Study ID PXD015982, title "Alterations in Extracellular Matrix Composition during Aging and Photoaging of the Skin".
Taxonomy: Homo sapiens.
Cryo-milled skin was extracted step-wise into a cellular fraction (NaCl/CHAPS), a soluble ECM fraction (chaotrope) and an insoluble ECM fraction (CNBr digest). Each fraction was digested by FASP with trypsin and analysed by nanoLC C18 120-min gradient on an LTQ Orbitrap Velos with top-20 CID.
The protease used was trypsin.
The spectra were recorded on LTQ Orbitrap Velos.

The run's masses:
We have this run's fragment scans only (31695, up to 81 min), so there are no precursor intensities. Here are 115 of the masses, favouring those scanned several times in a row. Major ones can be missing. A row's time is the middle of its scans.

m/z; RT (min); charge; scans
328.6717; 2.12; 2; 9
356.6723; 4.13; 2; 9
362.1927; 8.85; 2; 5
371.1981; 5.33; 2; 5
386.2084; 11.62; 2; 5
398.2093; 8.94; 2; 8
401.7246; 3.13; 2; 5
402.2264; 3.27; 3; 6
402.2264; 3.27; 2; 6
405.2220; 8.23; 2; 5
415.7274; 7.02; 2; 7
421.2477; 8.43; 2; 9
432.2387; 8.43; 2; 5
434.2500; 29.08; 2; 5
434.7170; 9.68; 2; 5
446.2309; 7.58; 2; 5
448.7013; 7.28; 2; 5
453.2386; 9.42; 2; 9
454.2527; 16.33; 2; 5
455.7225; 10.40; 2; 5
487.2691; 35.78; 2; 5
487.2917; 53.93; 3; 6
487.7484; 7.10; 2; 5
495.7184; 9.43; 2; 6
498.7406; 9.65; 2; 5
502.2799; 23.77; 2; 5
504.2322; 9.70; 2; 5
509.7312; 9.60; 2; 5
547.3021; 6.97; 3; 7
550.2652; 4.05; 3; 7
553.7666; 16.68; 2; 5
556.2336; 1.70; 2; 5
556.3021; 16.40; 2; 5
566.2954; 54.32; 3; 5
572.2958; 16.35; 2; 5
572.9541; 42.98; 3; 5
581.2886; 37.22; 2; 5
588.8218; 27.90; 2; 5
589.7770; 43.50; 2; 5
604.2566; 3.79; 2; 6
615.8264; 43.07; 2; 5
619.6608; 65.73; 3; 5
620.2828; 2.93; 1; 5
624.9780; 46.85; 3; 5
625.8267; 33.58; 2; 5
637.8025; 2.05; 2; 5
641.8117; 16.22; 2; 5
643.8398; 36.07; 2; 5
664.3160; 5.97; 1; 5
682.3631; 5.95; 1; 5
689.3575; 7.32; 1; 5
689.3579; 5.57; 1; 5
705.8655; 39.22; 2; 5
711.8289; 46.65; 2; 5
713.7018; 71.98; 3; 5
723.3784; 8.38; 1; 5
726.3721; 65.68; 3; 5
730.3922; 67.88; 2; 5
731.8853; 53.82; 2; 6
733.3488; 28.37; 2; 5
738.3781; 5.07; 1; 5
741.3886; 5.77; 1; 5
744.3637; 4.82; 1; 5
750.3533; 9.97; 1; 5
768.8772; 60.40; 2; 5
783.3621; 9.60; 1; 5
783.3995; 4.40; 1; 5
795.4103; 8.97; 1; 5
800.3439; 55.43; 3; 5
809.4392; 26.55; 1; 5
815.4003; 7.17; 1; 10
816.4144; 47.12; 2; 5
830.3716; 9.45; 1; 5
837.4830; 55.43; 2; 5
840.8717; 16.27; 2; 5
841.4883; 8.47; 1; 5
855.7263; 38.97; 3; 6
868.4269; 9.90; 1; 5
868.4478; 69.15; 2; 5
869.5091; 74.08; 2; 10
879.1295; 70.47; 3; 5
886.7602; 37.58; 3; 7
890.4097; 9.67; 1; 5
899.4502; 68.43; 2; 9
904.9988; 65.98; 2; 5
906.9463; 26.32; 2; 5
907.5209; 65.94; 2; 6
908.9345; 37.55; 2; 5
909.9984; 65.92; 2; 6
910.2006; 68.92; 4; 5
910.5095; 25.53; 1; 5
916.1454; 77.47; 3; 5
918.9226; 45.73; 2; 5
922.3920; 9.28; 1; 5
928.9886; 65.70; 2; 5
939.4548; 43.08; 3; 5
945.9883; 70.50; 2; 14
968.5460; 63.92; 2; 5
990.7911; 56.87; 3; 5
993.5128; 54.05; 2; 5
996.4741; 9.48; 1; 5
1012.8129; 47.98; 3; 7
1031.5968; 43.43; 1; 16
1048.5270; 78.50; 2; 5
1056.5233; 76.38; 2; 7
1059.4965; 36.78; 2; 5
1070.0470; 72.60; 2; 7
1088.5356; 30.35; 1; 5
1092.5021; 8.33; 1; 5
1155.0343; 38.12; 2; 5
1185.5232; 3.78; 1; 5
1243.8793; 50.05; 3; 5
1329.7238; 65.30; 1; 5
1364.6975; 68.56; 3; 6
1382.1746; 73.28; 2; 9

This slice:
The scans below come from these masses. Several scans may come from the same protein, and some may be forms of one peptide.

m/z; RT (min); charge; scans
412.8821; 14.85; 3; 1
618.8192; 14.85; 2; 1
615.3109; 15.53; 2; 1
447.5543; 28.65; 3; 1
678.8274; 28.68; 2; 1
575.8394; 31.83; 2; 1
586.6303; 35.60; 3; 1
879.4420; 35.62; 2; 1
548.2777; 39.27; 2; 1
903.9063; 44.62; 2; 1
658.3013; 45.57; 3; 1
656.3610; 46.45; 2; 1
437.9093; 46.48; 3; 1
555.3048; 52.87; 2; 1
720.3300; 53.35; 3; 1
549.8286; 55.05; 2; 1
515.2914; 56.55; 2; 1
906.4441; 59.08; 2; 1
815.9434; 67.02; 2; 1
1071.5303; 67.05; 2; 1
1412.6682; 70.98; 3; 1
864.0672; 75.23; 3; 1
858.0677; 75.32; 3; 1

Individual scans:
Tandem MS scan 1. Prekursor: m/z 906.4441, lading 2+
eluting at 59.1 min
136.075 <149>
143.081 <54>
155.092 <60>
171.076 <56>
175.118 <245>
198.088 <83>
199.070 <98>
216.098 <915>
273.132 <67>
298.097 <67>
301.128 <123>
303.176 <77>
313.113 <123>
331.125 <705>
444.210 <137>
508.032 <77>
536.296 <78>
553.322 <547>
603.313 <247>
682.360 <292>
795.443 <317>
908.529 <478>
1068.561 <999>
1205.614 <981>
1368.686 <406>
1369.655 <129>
Fragment ions: imm. Y = 136.075, y1 = 175.118, b2-18 = 198.088, b2-17 = 199.070, b2 = 216.098, int YH-28 = 273.132, int HC(cam) = 298.097, int YH = 301.128, y2 = 303.176, b3-18 = 313.113, b3 = 331.125, b4 = 444.210, y4-17 = 536.296, y4 = 553.322, y9(2+) = 603.313, y5 = 682.360, y6 = 795.443, y7 = 908.529, y8 = 1068.561, y9 = 1205.614, y10 = 1368.686
Likeliest peptide: NTDLYHC(cam)LLEHLQR
Certainty: high, 99%
Protein: Protein POF1B (POF1B, Q8WVV4)

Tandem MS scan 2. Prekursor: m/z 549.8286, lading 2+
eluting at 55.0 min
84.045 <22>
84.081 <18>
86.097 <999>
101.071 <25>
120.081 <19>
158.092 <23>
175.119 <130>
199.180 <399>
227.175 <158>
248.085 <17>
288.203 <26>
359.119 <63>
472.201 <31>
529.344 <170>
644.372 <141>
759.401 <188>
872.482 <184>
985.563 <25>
Fragment ions: imm. Q-17 = 84.045, imm. L/I = 86.097, imm. Q = 101.071, y1-17 = 158.092, y1 = 175.119, a2 = 199.180, b2 = 227.175, y2 = 288.203, int DDQ = 359.119, int IDDQ = 472.201, y4 = 529.344, y5 = 644.372, y6 = 759.401, y7 = 872.482, y8 = 985.563
Likeliest peptide: LLIDDQLLR
Certainty: high, 99%
Protein: Laminin subunit alpha-3 (LAMA3, Q16787)

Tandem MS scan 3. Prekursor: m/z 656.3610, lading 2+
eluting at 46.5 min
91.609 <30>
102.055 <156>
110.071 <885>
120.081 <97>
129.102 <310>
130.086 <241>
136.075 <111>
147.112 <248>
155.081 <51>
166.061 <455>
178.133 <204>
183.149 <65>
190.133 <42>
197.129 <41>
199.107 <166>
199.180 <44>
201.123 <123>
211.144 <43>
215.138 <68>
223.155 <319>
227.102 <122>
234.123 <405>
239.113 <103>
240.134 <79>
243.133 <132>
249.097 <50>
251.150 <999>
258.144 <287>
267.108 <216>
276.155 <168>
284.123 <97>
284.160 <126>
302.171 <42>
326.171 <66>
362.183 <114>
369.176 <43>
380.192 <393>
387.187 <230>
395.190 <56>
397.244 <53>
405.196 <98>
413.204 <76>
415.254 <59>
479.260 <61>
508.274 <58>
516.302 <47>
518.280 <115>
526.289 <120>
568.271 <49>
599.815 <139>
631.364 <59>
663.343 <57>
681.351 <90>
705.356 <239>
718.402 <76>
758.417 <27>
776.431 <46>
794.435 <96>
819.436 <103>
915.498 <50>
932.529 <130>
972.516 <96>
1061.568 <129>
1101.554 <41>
Fragment ions: imm. E = 102.055, imm. H = 110.071, y1-18 = 129.102, y1-17 = 130.086, y1 = 147.112, int LT-18 = 197.129, int SL = 201.123, int LT = 215.138, a2 = 223.155, int HE-28 = 239.113, int EL = 243.133, int HE-18 = 249.097, b2 = 251.150, y2-18 = 258.144, int HE = 267.108, y2 = 276.155, int LTS-18 = 284.160, int LTS = 302.171, b3-18 = 362.183, b3 = 380.192, y3-18 = 387.187, y3 = 405.196, int LTSL = 415.254, y4 = 518.280, y10(2+) = 599.815, y5 = 631.364, b6-18 = 663.343, b6 = 681.351, y6 = 718.402, b7-18 = 776.431, b7 = 794.435, y7 = 819.436, y8-17 = 915.498, y8 = 932.529, y9 = 1061.568
Likeliest peptide: LHELTSLLEEK
Certainty: high, 99%
Protein: Protein POF1B (POF1B, Q8WVV4)

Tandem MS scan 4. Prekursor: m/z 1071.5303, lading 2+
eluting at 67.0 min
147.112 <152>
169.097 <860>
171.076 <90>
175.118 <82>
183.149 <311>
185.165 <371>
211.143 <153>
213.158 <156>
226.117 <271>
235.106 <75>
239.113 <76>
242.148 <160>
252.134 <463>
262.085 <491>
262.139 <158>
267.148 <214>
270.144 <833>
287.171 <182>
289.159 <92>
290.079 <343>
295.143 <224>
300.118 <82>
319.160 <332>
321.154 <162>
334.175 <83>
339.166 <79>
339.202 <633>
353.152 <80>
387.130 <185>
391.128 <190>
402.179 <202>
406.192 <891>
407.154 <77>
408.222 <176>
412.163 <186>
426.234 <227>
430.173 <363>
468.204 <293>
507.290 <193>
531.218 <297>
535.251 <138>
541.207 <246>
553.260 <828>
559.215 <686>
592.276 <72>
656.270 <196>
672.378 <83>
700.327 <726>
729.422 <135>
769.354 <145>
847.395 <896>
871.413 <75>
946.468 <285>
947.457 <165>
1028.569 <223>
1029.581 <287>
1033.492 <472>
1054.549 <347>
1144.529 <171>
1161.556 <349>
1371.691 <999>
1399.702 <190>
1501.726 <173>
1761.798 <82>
Fragment ions: y1 = 147.112, a2 = 185.165, b2 = 213.158, int PAT-18 = 252.134, y2 = 262.139, int PAT = 270.144, y3 = 319.160, int SVF = 334.175, int PIQ = 339.202, int C(cam)EP = 387.130, int TC(cam)E = 391.128, y4 = 406.192, int FSGD = 407.154, int PIQS = 426.234, int PATC(cam) = 430.173, y5-18 = 535.251, y5 = 553.260, int PATC(cam)E = 559.215, int PATC(cam)EP = 656.270, y6 = 700.327, y7 = 847.395, y8 = 946.468, y9 = 1033.492, y10-17 = 1144.529, y10 = 1161.556, y12 = 1371.691, y15 = 1761.798
Likeliest peptide: LVPATC(cam)EPIQSVFFFSGDK
Certainty: high, 99%
Protein: Vitronectin (VTN, P04004)

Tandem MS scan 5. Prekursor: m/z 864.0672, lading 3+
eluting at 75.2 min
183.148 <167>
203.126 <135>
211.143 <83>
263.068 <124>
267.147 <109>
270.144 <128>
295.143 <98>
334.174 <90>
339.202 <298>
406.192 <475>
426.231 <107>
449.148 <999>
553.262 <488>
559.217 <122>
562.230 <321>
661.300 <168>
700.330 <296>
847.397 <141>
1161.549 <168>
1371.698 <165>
Compared with scan 4, this peptide measures about 448.13 Da heavier. Recurring here: scan 4's y4, y5, y6, y7, y10 and y12. Moved by the same mass: that scan's b2 to 661.300 (b5 here).
Fragment ions: int PI-28 = 183.148, int PI = 211.143, b2 = 263.068, int FF-28 = 267.147, int PAT = 270.144, int FF = 295.143, int SVF = 334.174, int PIQ = 339.202, y4 = 406.192, int PIQS = 426.231, b3 = 449.148, y5 = 553.262, int PATC(cam)E = 559.217, b4 = 562.230, b5 = 661.300, y6 = 700.330, y7 = 847.397, y10 = 1161.549, y12 = 1371.698
Likeliest peptide: M(ox)DWLVPATC(cam)EPIQSVFFFSGDK
Certainty: fairly high, 90%
Protein: Vitronectin (VTN, P04004)

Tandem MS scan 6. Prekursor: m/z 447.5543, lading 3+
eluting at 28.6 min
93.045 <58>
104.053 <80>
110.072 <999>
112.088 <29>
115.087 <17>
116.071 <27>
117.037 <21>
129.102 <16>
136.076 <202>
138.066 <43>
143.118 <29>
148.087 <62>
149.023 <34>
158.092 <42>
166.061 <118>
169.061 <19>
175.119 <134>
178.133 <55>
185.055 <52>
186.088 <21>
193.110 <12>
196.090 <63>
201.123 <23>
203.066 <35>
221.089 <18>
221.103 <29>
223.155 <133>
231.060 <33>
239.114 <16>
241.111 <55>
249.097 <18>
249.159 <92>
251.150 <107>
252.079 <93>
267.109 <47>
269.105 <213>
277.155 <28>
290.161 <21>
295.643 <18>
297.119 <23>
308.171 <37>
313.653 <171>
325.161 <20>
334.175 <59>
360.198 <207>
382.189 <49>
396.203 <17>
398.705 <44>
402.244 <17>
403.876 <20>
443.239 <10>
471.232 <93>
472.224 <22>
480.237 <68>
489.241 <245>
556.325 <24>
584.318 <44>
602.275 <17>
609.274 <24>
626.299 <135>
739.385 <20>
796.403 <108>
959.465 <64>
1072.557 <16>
Fragment ions: imm. M = 104.053, imm. H = 110.072, imm. R-17 = 112.088, imm. Y = 136.076, y1-17 = 158.092, y1 = 175.119, int GQ = 186.088, int HL-28 = 223.155, int HE-28 = 239.114, a2 = 241.111, int HE-18 = 249.097, int LY-28 = 249.159, int HL = 251.150, int HE = 267.109, b2 = 269.105, int LY = 277.155, int GLH = 308.171, y5(2+) = 313.653, int LYG = 334.175, y3 = 360.198, b3 = 382.189, y7(2+) = 398.705, y10(3+) = 403.876, y4-18 = 471.232, y8(2+) = 480.237, y4 = 489.241, b5 = 602.275, y5-17 = 609.274, y5 = 626.299, y6 = 739.385, y7 = 796.403, y8 = 959.465, y9 = 1072.557
Likeliest peptide: MHLYGLHEGQR
Certainty: high, 99%
Protein: Tenascin-X (TNXB, P22105)

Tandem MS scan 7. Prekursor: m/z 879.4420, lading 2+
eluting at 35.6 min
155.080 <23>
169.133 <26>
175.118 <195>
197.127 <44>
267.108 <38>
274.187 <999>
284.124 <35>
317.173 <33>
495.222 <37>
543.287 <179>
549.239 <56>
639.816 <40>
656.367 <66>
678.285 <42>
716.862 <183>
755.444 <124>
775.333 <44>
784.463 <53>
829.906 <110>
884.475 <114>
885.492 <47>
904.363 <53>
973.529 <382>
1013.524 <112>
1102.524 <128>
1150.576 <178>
Fragment ions: int GP = 155.080, a2 = 169.133, y1 = 175.118, b2 = 197.127, int HE = 267.108, y2 = 274.187, int PEG = 284.124, y5 = 543.287, y12(2+) = 639.816, y6 = 656.367, y14(2+) = 716.862, y7 = 755.444, y16(2+) = 829.906, y8 = 884.475, y9 = 1013.524, b11 = 1102.524, y10 = 1150.576
Likeliest peptide: VPEGPGAHEEVLPGDVR
Certainty: high, 99%
Protein: Tenascin-X (TNXB, P22105)

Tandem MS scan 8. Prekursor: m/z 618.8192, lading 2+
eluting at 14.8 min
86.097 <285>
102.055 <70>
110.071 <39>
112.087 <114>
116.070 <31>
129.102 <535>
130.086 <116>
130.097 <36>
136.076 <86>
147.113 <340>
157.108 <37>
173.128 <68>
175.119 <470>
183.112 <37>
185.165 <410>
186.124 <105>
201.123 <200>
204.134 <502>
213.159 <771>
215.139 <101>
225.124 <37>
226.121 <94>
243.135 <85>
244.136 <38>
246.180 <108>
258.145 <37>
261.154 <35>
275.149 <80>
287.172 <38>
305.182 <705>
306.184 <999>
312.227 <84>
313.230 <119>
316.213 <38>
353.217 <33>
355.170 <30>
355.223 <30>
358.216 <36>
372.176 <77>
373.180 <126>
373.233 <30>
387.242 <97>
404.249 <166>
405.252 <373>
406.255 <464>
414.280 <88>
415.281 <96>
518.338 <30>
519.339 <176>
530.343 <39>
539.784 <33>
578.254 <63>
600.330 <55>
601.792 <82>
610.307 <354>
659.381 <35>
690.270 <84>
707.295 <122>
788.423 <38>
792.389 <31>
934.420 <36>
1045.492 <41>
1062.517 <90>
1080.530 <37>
Fragment ions: imm. L/I = 86.097, imm. E = 102.055, imm. R-17 = 112.087, imm. Y = 136.076, y1-18 = 157.108, y1 = 175.119, y4 = 530.343, b4 = 578.254, precursor-17(2+) = 610.307, y5 = 659.381, b5-17 = 690.270, b5 = 707.295, y6 = 788.423, b7 = 934.420, b8-17 = 1045.492, b8 = 1062.517, y8 = 1080.530
Likeliest peptide: RYEEEINKR
Certainty: high, 99%
Protein: Keratin, type II cytoskeletal 71 (KRT71, Q3SY84) (or a close relative)

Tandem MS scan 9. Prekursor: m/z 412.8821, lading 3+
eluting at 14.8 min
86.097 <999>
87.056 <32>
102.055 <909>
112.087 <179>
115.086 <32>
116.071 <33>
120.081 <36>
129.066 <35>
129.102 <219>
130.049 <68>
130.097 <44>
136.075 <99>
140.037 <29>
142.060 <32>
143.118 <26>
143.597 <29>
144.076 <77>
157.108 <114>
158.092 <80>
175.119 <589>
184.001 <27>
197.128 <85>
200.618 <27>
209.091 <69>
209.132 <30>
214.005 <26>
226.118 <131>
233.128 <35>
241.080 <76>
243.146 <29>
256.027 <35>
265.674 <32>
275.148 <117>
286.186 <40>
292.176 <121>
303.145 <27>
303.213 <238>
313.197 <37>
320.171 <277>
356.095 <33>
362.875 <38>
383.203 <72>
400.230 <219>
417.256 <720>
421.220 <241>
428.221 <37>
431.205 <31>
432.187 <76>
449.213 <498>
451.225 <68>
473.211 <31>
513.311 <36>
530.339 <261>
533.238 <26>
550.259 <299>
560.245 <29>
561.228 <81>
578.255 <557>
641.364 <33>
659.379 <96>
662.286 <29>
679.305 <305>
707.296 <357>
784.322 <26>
Same neutral mass as scan 8, at another charge and at about the same time. Recurring here: that scan's b4, b5, y1, y4 and y5.
Fragment ions: imm. L/I = 86.097, imm. N = 87.056, imm. E = 102.055, imm. R-17 = 112.087, imm. Y = 136.075, y2-17(2+) = 143.597, y1-18 = 157.108, y1-17 = 158.092, y1 = 175.119, y3-17(2+) = 200.618, y3(2+) = 209.132, int NK = 243.146, y4(2+) = 265.674, y2-17 = 286.186, a2 = 292.176, b2-17 = 303.145, y2 = 303.213, b2 = 320.171, y3-17 = 400.230, y3 = 417.256, a3 = 421.220, b3-18 = 431.205, b3-17 = 432.187, b3 = 449.213, y4-17 = 513.311, y4 = 530.339, a4 = 550.259, b4-18 = 560.245, b4-17 = 561.228, b4 = 578.255, y5 = 659.379, a5 = 679.305, b5 = 707.296
Likeliest peptide: RYEEEINKR
Certainty: high, 99%
Protein: Keratin, type II cytoskeletal 71 (KRT71, Q3SY84) (or a close relative)

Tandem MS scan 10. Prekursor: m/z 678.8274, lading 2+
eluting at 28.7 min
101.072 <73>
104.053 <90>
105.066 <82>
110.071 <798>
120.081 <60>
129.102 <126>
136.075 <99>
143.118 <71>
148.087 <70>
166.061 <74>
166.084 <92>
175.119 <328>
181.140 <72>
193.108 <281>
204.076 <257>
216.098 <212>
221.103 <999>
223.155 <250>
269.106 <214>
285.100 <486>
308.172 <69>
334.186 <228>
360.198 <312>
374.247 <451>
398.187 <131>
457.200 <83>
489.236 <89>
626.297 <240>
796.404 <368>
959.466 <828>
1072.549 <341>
Relative to scan 6, the neutral mass is about 16.00 Da heavier. The peaks in common include that scan's y1, y3, y4, y5, y7, y8 and y9. Moved by the same mass: scan 6's b2 to 285.100, b3 to 398.187.
Fragment ions: imm. Q = 101.072, imm. M = 104.053, imm. H = 110.071, imm. Y = 136.075, y1 = 175.119, b2-64 = 221.103, b2 = 285.100, int GLH = 308.172, b3-64 = 334.186, y3 = 360.198, b3 = 398.187, y4 = 489.236, y5 = 626.297, y7 = 796.404, y8 = 959.466, y9 = 1072.549
Likeliest peptide: M(ox)HLYGLHEGQR
Certainty: high, 99%
Protein: Tenascin-X (TNXB, P22105)

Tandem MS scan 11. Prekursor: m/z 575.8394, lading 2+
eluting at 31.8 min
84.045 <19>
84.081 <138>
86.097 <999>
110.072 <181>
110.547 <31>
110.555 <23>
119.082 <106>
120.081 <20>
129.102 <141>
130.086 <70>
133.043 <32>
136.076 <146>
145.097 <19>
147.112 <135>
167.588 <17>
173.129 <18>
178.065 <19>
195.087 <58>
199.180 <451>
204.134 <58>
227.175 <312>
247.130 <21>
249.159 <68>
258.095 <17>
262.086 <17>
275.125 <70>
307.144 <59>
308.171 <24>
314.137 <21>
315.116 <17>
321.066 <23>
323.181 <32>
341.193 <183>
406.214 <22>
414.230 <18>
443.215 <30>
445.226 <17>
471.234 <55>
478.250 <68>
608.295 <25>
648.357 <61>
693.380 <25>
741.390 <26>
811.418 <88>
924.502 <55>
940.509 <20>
Fragment ions: imm. K-17 = 84.081, imm. L/I = 86.097, imm. H = 110.072, y1-18 = 129.102, y1-17 = 130.086, imm. Y = 136.076, y1 = 147.112, int HG = 195.087, a2 = 199.180, y2 = 204.134, b2 = 227.175, int HH-28 = 247.130, int HH = 275.125, int GLH = 308.171, y3-18 = 323.181, y3 = 341.193, y7(2+) = 406.214, int YGLH = 471.234, y4 = 478.250, y6 = 648.357, y7 = 811.418, y8 = 924.502
Likeliest peptide: LLLYGLHHGK
Certainty: high, 99%
Protein: Tenascin-X (TNXB, P22105)

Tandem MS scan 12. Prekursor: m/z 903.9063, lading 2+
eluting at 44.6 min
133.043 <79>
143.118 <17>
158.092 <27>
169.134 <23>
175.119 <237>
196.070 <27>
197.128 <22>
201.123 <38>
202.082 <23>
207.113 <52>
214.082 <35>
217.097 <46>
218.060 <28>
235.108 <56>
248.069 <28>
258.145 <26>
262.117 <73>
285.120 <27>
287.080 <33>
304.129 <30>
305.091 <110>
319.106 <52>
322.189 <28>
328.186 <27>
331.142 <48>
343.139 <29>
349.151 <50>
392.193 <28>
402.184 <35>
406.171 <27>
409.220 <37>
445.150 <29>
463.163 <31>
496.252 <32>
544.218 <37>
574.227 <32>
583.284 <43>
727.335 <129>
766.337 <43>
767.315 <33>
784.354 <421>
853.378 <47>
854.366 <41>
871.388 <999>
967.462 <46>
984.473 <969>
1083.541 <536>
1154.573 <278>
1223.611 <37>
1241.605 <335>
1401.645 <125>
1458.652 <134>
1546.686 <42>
Fragment ions: imm. C(cam) = 133.043, y1-17 = 158.092, y1 = 175.119, int LS = 201.123, int SGG = 202.082, int FS-28 = 207.113, int FS-18 = 217.097, int GC(cam) = 218.060, int FS = 235.108, int C(cam)S = 248.069, int SAV = 258.145, b3 = 262.117, int SGC(cam)-18 = 287.080, int SGC(cam) = 305.091, int C(cam)SA = 319.106, y2 = 322.189, b4-18 = 331.142, b4 = 349.151, y3-17 = 392.193, b5 = 406.171, y3 = 409.220, y4 = 496.252, y5 = 583.284, y7 = 727.335, y8-18 = 766.337, y8 = 784.354, y9-18 = 853.378, y9-17 = 854.366, y9 = 871.388, y10-17 = 967.462, y10 = 984.473, y11 = 1083.541, y12 = 1154.573, y13-18 = 1223.611, y13 = 1241.605, y14 = 1401.645, y15 = 1458.652
Likeliest peptide: GGFSGC(cam)SAVLSGGSSSSFR
Certainty: high, 99%
Protein: Keratin, type II cytoskeletal 71 (KRT71, Q3SY84) (or a close relative)

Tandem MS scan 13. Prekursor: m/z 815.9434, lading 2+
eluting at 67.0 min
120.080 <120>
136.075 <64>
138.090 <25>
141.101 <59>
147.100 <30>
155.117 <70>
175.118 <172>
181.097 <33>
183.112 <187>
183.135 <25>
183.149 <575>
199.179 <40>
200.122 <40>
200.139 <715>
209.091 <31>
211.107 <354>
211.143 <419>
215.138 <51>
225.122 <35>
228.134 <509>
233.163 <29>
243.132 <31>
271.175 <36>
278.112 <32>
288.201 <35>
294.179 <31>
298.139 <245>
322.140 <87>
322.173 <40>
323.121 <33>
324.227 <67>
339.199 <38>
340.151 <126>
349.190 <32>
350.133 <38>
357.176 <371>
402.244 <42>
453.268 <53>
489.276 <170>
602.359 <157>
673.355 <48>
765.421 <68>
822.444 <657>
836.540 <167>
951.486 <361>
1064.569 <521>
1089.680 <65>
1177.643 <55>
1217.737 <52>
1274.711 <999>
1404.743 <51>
Fragment ions: imm. Y = 136.075, y1 = 175.118, int PI-28 = 183.149, a2 = 200.139, b2-17 = 211.107, int PI = 211.143, int LE-28 = 215.138, int LE-18 = 225.122, b2 = 228.134, int LE = 243.132, y2-17 = 271.175, y2 = 288.201, int PIL = 324.227, b3-17 = 340.151, int EGY = 350.133, b3 = 357.176, y3 = 402.244, int LEPI = 453.268, y4 = 489.276, y5 = 602.359, int PILEGY = 673.355, y6 = 765.421, y7 = 822.444, y8 = 951.486, y9 = 1064.569, y10 = 1177.643, y11 = 1274.711
Likeliest peptide: NLEPILEGYISNLR
Certainty: high, 99%
Protein: Keratin, type II cytoskeletal 71 (KRT71, Q3SY84) (or a close relative)

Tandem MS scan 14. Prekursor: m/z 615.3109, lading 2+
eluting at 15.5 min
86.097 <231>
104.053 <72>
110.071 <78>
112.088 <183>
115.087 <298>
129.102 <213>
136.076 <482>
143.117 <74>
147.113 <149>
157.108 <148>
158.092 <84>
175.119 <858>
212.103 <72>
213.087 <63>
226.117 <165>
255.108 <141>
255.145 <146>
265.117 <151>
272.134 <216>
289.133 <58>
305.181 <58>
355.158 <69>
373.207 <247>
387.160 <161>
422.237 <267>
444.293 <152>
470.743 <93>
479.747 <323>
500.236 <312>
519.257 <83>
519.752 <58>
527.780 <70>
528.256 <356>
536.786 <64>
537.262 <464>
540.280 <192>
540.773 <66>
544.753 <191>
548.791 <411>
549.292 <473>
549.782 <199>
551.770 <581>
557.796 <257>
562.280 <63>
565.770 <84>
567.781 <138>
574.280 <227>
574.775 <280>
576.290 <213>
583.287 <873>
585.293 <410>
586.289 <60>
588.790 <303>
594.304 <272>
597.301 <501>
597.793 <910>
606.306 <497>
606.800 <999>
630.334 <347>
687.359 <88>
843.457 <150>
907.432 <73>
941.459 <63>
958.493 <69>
Fragment ions: imm. M = 104.053, imm. R-17 = 112.088, y1-18 = 157.108, y1-17 = 158.092, y1 = 175.119, b2-17 = 255.108, b2 = 272.134, y2-17 = 289.133, b3 = 387.160, y7(2+) = 422.237, y8-18(2+) = 470.743, y8(2+) = 479.747, b9-18(2+) = 519.257, b9(2+) = 528.256, y9-18(2+) = 548.791, y9-17(2+) = 549.292, y9(2+) = 557.796, precursor-18(2+) = 606.306, precursor-17(2+) = 606.800, y5 = 630.334, y7 = 843.457, b8-17 = 907.432, y8-17 = 941.459, y8 = 958.493
Likeliest peptide: DRDGRPQVMR
Certainty: high, 98%
Protein: Tenascin-X (TNXB, P22105)

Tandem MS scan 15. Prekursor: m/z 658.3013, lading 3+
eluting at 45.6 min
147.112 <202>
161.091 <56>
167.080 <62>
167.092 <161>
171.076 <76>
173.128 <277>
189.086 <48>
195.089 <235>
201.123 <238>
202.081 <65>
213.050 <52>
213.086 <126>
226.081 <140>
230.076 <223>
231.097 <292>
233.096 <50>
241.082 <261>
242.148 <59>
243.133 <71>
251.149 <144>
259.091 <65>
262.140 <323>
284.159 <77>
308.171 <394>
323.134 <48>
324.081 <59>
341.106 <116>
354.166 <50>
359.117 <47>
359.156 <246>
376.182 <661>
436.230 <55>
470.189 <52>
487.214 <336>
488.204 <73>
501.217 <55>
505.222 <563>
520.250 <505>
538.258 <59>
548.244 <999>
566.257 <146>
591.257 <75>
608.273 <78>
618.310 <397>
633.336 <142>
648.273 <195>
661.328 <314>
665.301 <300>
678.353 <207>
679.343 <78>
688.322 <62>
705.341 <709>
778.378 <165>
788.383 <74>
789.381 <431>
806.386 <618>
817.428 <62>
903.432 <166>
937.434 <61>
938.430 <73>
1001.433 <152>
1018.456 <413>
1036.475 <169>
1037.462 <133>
Fragment ions: y1 = 147.112, int TS-28 = 161.091, int GH-28 = 167.092, int TS-18 = 171.076, int SL-28 = 173.128, int TS = 189.086, int GH = 195.089, int SL = 201.123, int ND-28 = 202.081, int ND = 230.076, a2 = 231.097, int MT = 233.096, b2-18 = 241.082, int LQ = 242.148, int EL = 243.133, int HL = 251.149, b2 = 259.091, y2 = 262.140, int LGH = 308.171, int END-18 = 341.106, b3-18 = 354.166, int END = 359.117, y3-17 = 359.156, y3 = 376.182, int GHLQ = 436.230, y4-18 = 487.214, y4-17 = 488.204, y4 = 505.222, a5 = 538.258, b5-18 = 548.244, b5 = 566.257, y5 = 618.310, b6-18 = 661.328, b6 = 679.343, y6-17 = 688.322, y6 = 705.341, y7-18 = 788.383, b7-18 = 789.381, y7 = 806.386, b8-18 = 903.432, y8 = 937.434, y8 13C = 938.430, b9-18 = 1018.456, b9 = 1036.475
Likeliest peptide: EELGHLQNDMTSLENDK
Certainty: high, 99%
Protein: Protein POF1B (POF1B, Q8WVV4)

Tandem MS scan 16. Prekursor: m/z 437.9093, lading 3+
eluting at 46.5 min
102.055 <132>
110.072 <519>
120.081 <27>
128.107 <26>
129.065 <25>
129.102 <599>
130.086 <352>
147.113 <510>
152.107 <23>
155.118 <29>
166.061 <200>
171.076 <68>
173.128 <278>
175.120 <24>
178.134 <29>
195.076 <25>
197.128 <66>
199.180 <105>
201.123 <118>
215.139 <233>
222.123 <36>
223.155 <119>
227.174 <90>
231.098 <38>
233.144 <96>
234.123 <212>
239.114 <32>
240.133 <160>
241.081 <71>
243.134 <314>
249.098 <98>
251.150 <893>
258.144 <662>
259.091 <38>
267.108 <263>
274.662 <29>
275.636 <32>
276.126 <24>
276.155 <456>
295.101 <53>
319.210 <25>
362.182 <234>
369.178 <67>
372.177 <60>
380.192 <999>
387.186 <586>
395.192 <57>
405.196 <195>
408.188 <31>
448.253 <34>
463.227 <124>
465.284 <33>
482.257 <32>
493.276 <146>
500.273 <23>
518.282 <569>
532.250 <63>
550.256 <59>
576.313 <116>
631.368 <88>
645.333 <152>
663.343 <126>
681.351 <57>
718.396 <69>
The same neutral mass as scan 3, at another charge and at about the same time. Recurring here: that scan's b3, b6, y1, y2, y3, y4, y5 and y6.
Fragment ions: imm. E = 102.055, imm. H = 110.072, y1-18 = 129.102, y1-17 = 130.086, y1 = 147.113, int SL-28 = 173.128, int LT-18 = 197.128, int LL-28 = 199.180, int SL = 201.123, int LT = 215.139, a2 = 223.155, int LL = 227.174, int EE-28 = 231.098, int HE-28 = 239.114, int EE-18 = 241.081, int EL = 243.134, int HE-18 = 249.098, b2 = 251.150, y2-18 = 258.144, int EE = 259.091, int HE = 267.108, y2 = 276.155, b3-18 = 362.182, int LEE = 372.177, b3 = 380.192, y3-18 = 387.186, y3 = 405.196, a4 = 465.284, b4 = 493.276, y4-18 = 500.273, y4 = 518.282, b5-18 = 576.313, y5 = 631.368, b6-18 = 663.343, b6 = 681.351, y6 = 718.396
Likeliest peptide: LHELTSLLEEK
Certainty: high, 99%
Protein: Protein POF1B (POF1B, Q8WVV4)

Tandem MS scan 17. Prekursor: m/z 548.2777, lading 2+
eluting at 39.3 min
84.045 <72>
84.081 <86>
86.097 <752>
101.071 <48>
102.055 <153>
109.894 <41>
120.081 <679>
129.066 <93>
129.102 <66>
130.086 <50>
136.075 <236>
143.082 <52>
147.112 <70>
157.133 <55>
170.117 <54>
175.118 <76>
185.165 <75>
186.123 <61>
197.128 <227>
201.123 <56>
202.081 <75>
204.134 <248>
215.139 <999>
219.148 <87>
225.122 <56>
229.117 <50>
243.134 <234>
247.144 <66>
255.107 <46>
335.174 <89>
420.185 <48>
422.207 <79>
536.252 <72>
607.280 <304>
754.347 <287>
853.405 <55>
Fragment ions: imm. E-18 = 84.045, imm. K-17 = 84.081, imm. L/I = 86.097, a1 = 102.055, imm. F = 120.081, y1-18 = 129.102, y1-17 = 130.086, y1 = 147.112, y2-18 = 186.123, int NS = 202.081, y2 = 204.134, a2 = 215.139, int VF-28 = 219.148, b2-18 = 225.122, b2 = 243.134, int VF = 247.144, y3 = 335.174, int FANS = 420.185, y4 = 422.207, y5 = 536.252, y6 = 607.280, y7 = 754.347
Likeliest peptide: EIVFANSMGK
Certainty: high, 99%
Protein: Retroviral-like aspartic protease 1 (ASPRV1, Q53RT3)

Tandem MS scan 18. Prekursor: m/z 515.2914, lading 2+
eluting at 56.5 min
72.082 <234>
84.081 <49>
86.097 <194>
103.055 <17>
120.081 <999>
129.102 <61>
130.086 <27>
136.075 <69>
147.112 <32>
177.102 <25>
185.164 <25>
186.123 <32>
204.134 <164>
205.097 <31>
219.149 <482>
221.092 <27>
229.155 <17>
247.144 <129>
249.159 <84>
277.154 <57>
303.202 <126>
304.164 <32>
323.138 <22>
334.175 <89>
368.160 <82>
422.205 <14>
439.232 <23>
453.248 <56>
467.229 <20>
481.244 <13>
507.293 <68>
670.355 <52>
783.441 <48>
Fragment ions: imm. V = 72.082, imm. K-17 = 84.081, imm. L/I = 86.097, imm. F = 120.081, y1-18 = 129.102, y1-17 = 130.086, imm. Y = 136.075, y1 = 147.112, int GF-28 = 177.102, y2-18 = 186.123, y2 = 204.134, int GF = 205.097, a2 = 219.149, int YG = 221.092, b2 = 247.144, int LY-28 = 249.159, int LY = 277.154, y3 = 303.202, int GFV = 304.164, int LYG = 334.175, int YGF = 368.160, int YGFV = 467.229, int LYGF = 481.244, y5 = 507.293, y6 = 670.355, y7 = 783.441
Likeliest peptide: FVLYGFVGK
Certainty: high, 99%
Protein: Tenascin-X (TNXB, P22105)

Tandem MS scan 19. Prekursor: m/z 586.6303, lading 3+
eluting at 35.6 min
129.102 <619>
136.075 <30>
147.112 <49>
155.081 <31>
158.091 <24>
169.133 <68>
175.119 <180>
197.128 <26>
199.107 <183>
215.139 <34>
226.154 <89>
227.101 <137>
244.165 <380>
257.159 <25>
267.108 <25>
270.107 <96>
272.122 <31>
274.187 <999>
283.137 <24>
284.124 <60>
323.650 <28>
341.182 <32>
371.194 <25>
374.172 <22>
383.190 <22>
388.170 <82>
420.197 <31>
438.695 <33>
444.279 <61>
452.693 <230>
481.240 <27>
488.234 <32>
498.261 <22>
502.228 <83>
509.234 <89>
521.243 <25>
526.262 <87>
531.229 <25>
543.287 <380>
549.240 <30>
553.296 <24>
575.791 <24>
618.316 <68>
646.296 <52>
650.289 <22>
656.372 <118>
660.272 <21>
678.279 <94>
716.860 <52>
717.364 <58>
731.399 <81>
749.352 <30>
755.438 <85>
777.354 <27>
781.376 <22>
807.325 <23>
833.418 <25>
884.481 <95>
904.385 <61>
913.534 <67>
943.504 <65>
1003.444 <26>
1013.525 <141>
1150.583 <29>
The same neutral mass as scan 7, at another charge and at about the same time. Recurring here: that scan's y2, y5, y6, y7, y8, y9, y10 and y14(2+).
Fragment ions: int GP = 155.081, y1-17 = 158.091, a2 = 169.133, y1 = 175.119, b2 = 197.128, int PE-28 = 199.107, int PE = 227.101, y2-17 = 257.159, int HE = 267.108, int PGD = 270.107, int GDV = 272.122, y2 = 274.187, int GPGA = 283.137, int PEG = 284.124, b4 = 383.190, y9-18(2+) = 498.261, b10(2+) = 502.228, int PEGPGA = 509.234, y5-17 = 526.262, y5 = 543.287, y10(2+) = 575.791, y6 = 656.372, y14(2+) = 716.860, y14(2+) 13C = 717.364, y7 = 755.438, y15(2+) = 781.376, y8 = 884.481, b10 = 1003.444, y9 = 1013.525, y10 = 1150.583
Likeliest peptide: VPEGPGAHEEVLPGDVR
Certainty: high, 99%
Protein: Tenascin-X (TNXB, P22105)

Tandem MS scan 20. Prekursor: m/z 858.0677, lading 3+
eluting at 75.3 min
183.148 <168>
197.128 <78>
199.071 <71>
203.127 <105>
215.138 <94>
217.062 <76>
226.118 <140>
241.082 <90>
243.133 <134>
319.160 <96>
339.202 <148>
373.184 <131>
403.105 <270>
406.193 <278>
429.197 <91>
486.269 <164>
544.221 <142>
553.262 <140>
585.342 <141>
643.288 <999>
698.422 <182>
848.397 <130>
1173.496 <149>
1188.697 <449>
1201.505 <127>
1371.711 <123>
Fragment ions: int VP = 197.128, a2 = 217.062, y3 = 319.160, int PIQ = 339.202, y4 = 406.193, b4 = 544.221, y5 = 553.262, b5 = 643.288, b10 = 1201.505, y12 = 1371.711
Likeliest peptide: M(ox)D(-h2o)WLVPATC(cam)EPIQSVFFFSGDK
Certainty: very low, 30%
Other contenders: MD(-h2o)W(ox)LVPATC(cam)EPIQSVFFFSGDK (very low, 10%); another sequence or form (low, 60%)
Positional isomers that this scan does not fully resolve.
Protein: Vitronectin (VTN, P04004), if the peptide is right

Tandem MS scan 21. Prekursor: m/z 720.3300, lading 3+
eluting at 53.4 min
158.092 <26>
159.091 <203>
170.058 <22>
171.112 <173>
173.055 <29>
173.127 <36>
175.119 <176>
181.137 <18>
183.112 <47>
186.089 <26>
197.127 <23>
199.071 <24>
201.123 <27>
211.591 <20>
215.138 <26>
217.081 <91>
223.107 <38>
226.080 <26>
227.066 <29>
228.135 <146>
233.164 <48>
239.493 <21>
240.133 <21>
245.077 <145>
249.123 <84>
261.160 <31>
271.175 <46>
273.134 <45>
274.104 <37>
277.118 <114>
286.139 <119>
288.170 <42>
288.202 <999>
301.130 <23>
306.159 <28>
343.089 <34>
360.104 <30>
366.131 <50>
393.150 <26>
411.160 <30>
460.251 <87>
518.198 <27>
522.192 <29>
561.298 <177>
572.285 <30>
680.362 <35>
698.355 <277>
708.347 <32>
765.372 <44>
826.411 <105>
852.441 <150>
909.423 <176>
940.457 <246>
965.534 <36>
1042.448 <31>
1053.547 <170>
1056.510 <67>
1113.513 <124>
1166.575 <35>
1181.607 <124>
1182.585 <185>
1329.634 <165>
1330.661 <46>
Fragment ions: y1-17 = 158.092, imm. W = 159.091, b2 = 171.112, int GD = 173.055, y1 = 175.119, int DE-28 = 217.081, int DE-18 = 227.066, int IN = 228.135, int DE = 245.077, int FE-28 = 249.123, y2-17 = 271.175, int NW-28 = 273.134, int TGD = 274.104, int FE = 277.118, b3 = 286.139, y2 = 288.202, int NW = 301.130, int DED = 360.104, int HTGD = 411.160, y4 = 460.251, y5 = 561.298, y6 = 698.355, y7 = 826.411, y8 = 940.457, y9 = 1053.547, y10 = 1182.585
Likeliest peptide: LGDEDNWFEINQHTGDLR
Certainty: high, 99%
Protein: Desmocollin-1 (DSC1, Q08554)

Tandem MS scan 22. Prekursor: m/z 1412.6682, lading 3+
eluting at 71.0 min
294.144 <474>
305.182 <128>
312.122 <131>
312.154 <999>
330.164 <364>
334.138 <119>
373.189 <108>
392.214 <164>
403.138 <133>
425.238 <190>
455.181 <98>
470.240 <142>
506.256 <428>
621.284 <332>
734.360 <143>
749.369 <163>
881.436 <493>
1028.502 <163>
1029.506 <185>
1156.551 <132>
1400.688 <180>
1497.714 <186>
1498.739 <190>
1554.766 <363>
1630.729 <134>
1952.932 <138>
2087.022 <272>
Fragment ions: y3 = 305.182, b3-18 = 312.154, b3 = 330.164, int DFA = 334.138, int PFQ = 373.189, y4 = 392.214, int C(cam)QN = 403.138, b4-18 = 425.238, int PPFQ = 470.240, y5 = 506.256, y6 = 621.284, y7 = 734.360, y13(2+) = 749.369, y8 = 881.436, y9 = 1028.502, y9 13C = 1029.506, y10 = 1156.551, y12 = 1400.688, y13 = 1497.714, y14 = 1554.766
Likeliest peptide: EVTIC(cam)QNNEDFAVLKPVDPDGPENGPPFQFFLDNSASK
Certainty: fairly high, 90%
Protein: Desmocollin-1 (DSC1, Q08554)

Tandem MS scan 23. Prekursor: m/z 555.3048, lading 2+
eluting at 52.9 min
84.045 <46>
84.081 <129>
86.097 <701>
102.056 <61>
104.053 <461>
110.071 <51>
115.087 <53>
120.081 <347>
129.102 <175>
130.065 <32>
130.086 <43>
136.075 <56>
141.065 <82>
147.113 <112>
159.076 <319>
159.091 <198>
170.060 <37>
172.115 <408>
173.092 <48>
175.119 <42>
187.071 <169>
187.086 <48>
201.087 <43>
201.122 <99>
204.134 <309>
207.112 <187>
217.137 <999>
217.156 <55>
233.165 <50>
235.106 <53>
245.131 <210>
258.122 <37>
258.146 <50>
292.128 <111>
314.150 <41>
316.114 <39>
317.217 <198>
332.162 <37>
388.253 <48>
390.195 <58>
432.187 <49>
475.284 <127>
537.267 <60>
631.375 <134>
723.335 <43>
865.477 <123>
Fragment ions: imm. K-17 = 84.081, imm. L/I = 86.097, imm. M = 104.053, imm. F = 120.081, y1-18 = 129.102, y1-17 = 130.086, int SA-18 = 141.065, y1 = 147.113, int SA = 159.076, int LS = 201.122, y2 = 204.134, int SF-28 = 207.112, a2 = 217.137, int SF = 235.106, b2 = 245.131, int VSA = 258.146, int SFG = 292.128, b3-18 = 314.150, y3 = 317.217, b3 = 332.162, y4 = 388.253, y5 = 475.284, y7 = 631.375, y9 = 865.477
Likeliest peptide: MLSFGVSALGK
Certainty: high, 99%
Protein: Protein AHNAK2 (AHNAK2, Q8IVF2)

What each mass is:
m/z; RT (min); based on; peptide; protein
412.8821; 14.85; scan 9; RYEEEINKR; KRT71 (or a close relative)
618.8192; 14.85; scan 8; RYEEEINKR; KRT71 (or a close relative)
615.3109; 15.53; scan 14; DRDGRPQVMR; TNXB
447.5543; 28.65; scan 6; MHLYGLHEGQR; TNXB
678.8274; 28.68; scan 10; M(ox)HLYGLHEGQR; TNXB
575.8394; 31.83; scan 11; LLLYGLHHGK; TNXB
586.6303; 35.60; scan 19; VPEGPGAHEEVLPGDVR; TNXB
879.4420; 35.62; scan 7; VPEGPGAHEEVLPGDVR; TNXB
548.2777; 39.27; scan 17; EIVFANSMGK; ASPRV1
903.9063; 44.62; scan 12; GGFSGC(cam)SAVLSGGSSSSFR; KRT71 (or a close relative)
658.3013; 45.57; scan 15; EELGHLQNDMTSLENDK; POF1B
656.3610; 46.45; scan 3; LHELTSLLEEK; POF1B
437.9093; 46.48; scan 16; LHELTSLLEEK; POF1B
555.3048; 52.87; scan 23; MLSFGVSALGK; AHNAK2
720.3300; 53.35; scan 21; LGDEDNWFEINQHTGDLR; DSC1
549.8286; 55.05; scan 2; LLIDDQLLR; LAMA3
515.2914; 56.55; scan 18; FVLYGFVGK; TNXB
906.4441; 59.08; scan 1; NTDLYHC(cam)LLEHLQR; POF1B
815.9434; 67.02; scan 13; NLEPILEGYISNLR; KRT71 (or a close relative)
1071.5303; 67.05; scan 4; LVPATC(cam)EPIQSVFFFSGDK; VTN
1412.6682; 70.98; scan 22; EVTIC(cam)QNNEDFAVLKPVDPDGPENGPPFQFFLDNSASK; DSC1
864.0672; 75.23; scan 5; M(ox)DWLVPATC(cam)EPIQSVFFFSGDK; VTN
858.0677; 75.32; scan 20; M(ox)D(-h2o)WLVPATC(cam)EPIQSVFFFSGDK (only a guess); VTN, if the peptide is right

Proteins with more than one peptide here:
- Scans 1, 3, 15 and 16: 3 peptides of Protein POF1B (POF1B, Q8WVV4). These scans cover residues 268-281, 340-356 and 503-513 of its 589 residues.
- Scans 4 and 5: 2 peptides of Vitronectin (VTN, P04004). These scans cover residues 422-443 of its 478 residues. Scan 20 may belong here too.
- Scans 6, 7, 10, 11, 14, 18 and 19: 5 peptides of Tenascin-X (TNXB, P22105). These scans cover residues 997-1013, 1128-1136, 1438-1448, 1842-1851 and 2772-2781 of its 4244 residues.
- Scans 8, 9, 12 and 13: 3 peptides of Keratin, type II cytoskeletal 71 (KRT71, Q3SY84). These scans cover residues 15-33, 176-189 and 219-227 of its 523 residues. 2 of the peptides could also come from a close relative.
- Scans 21 and 22: 2 peptides of Desmocollin-1 (DSC1, Q08554). These scans cover residues 511-528 and 580-617 of its 894 residues.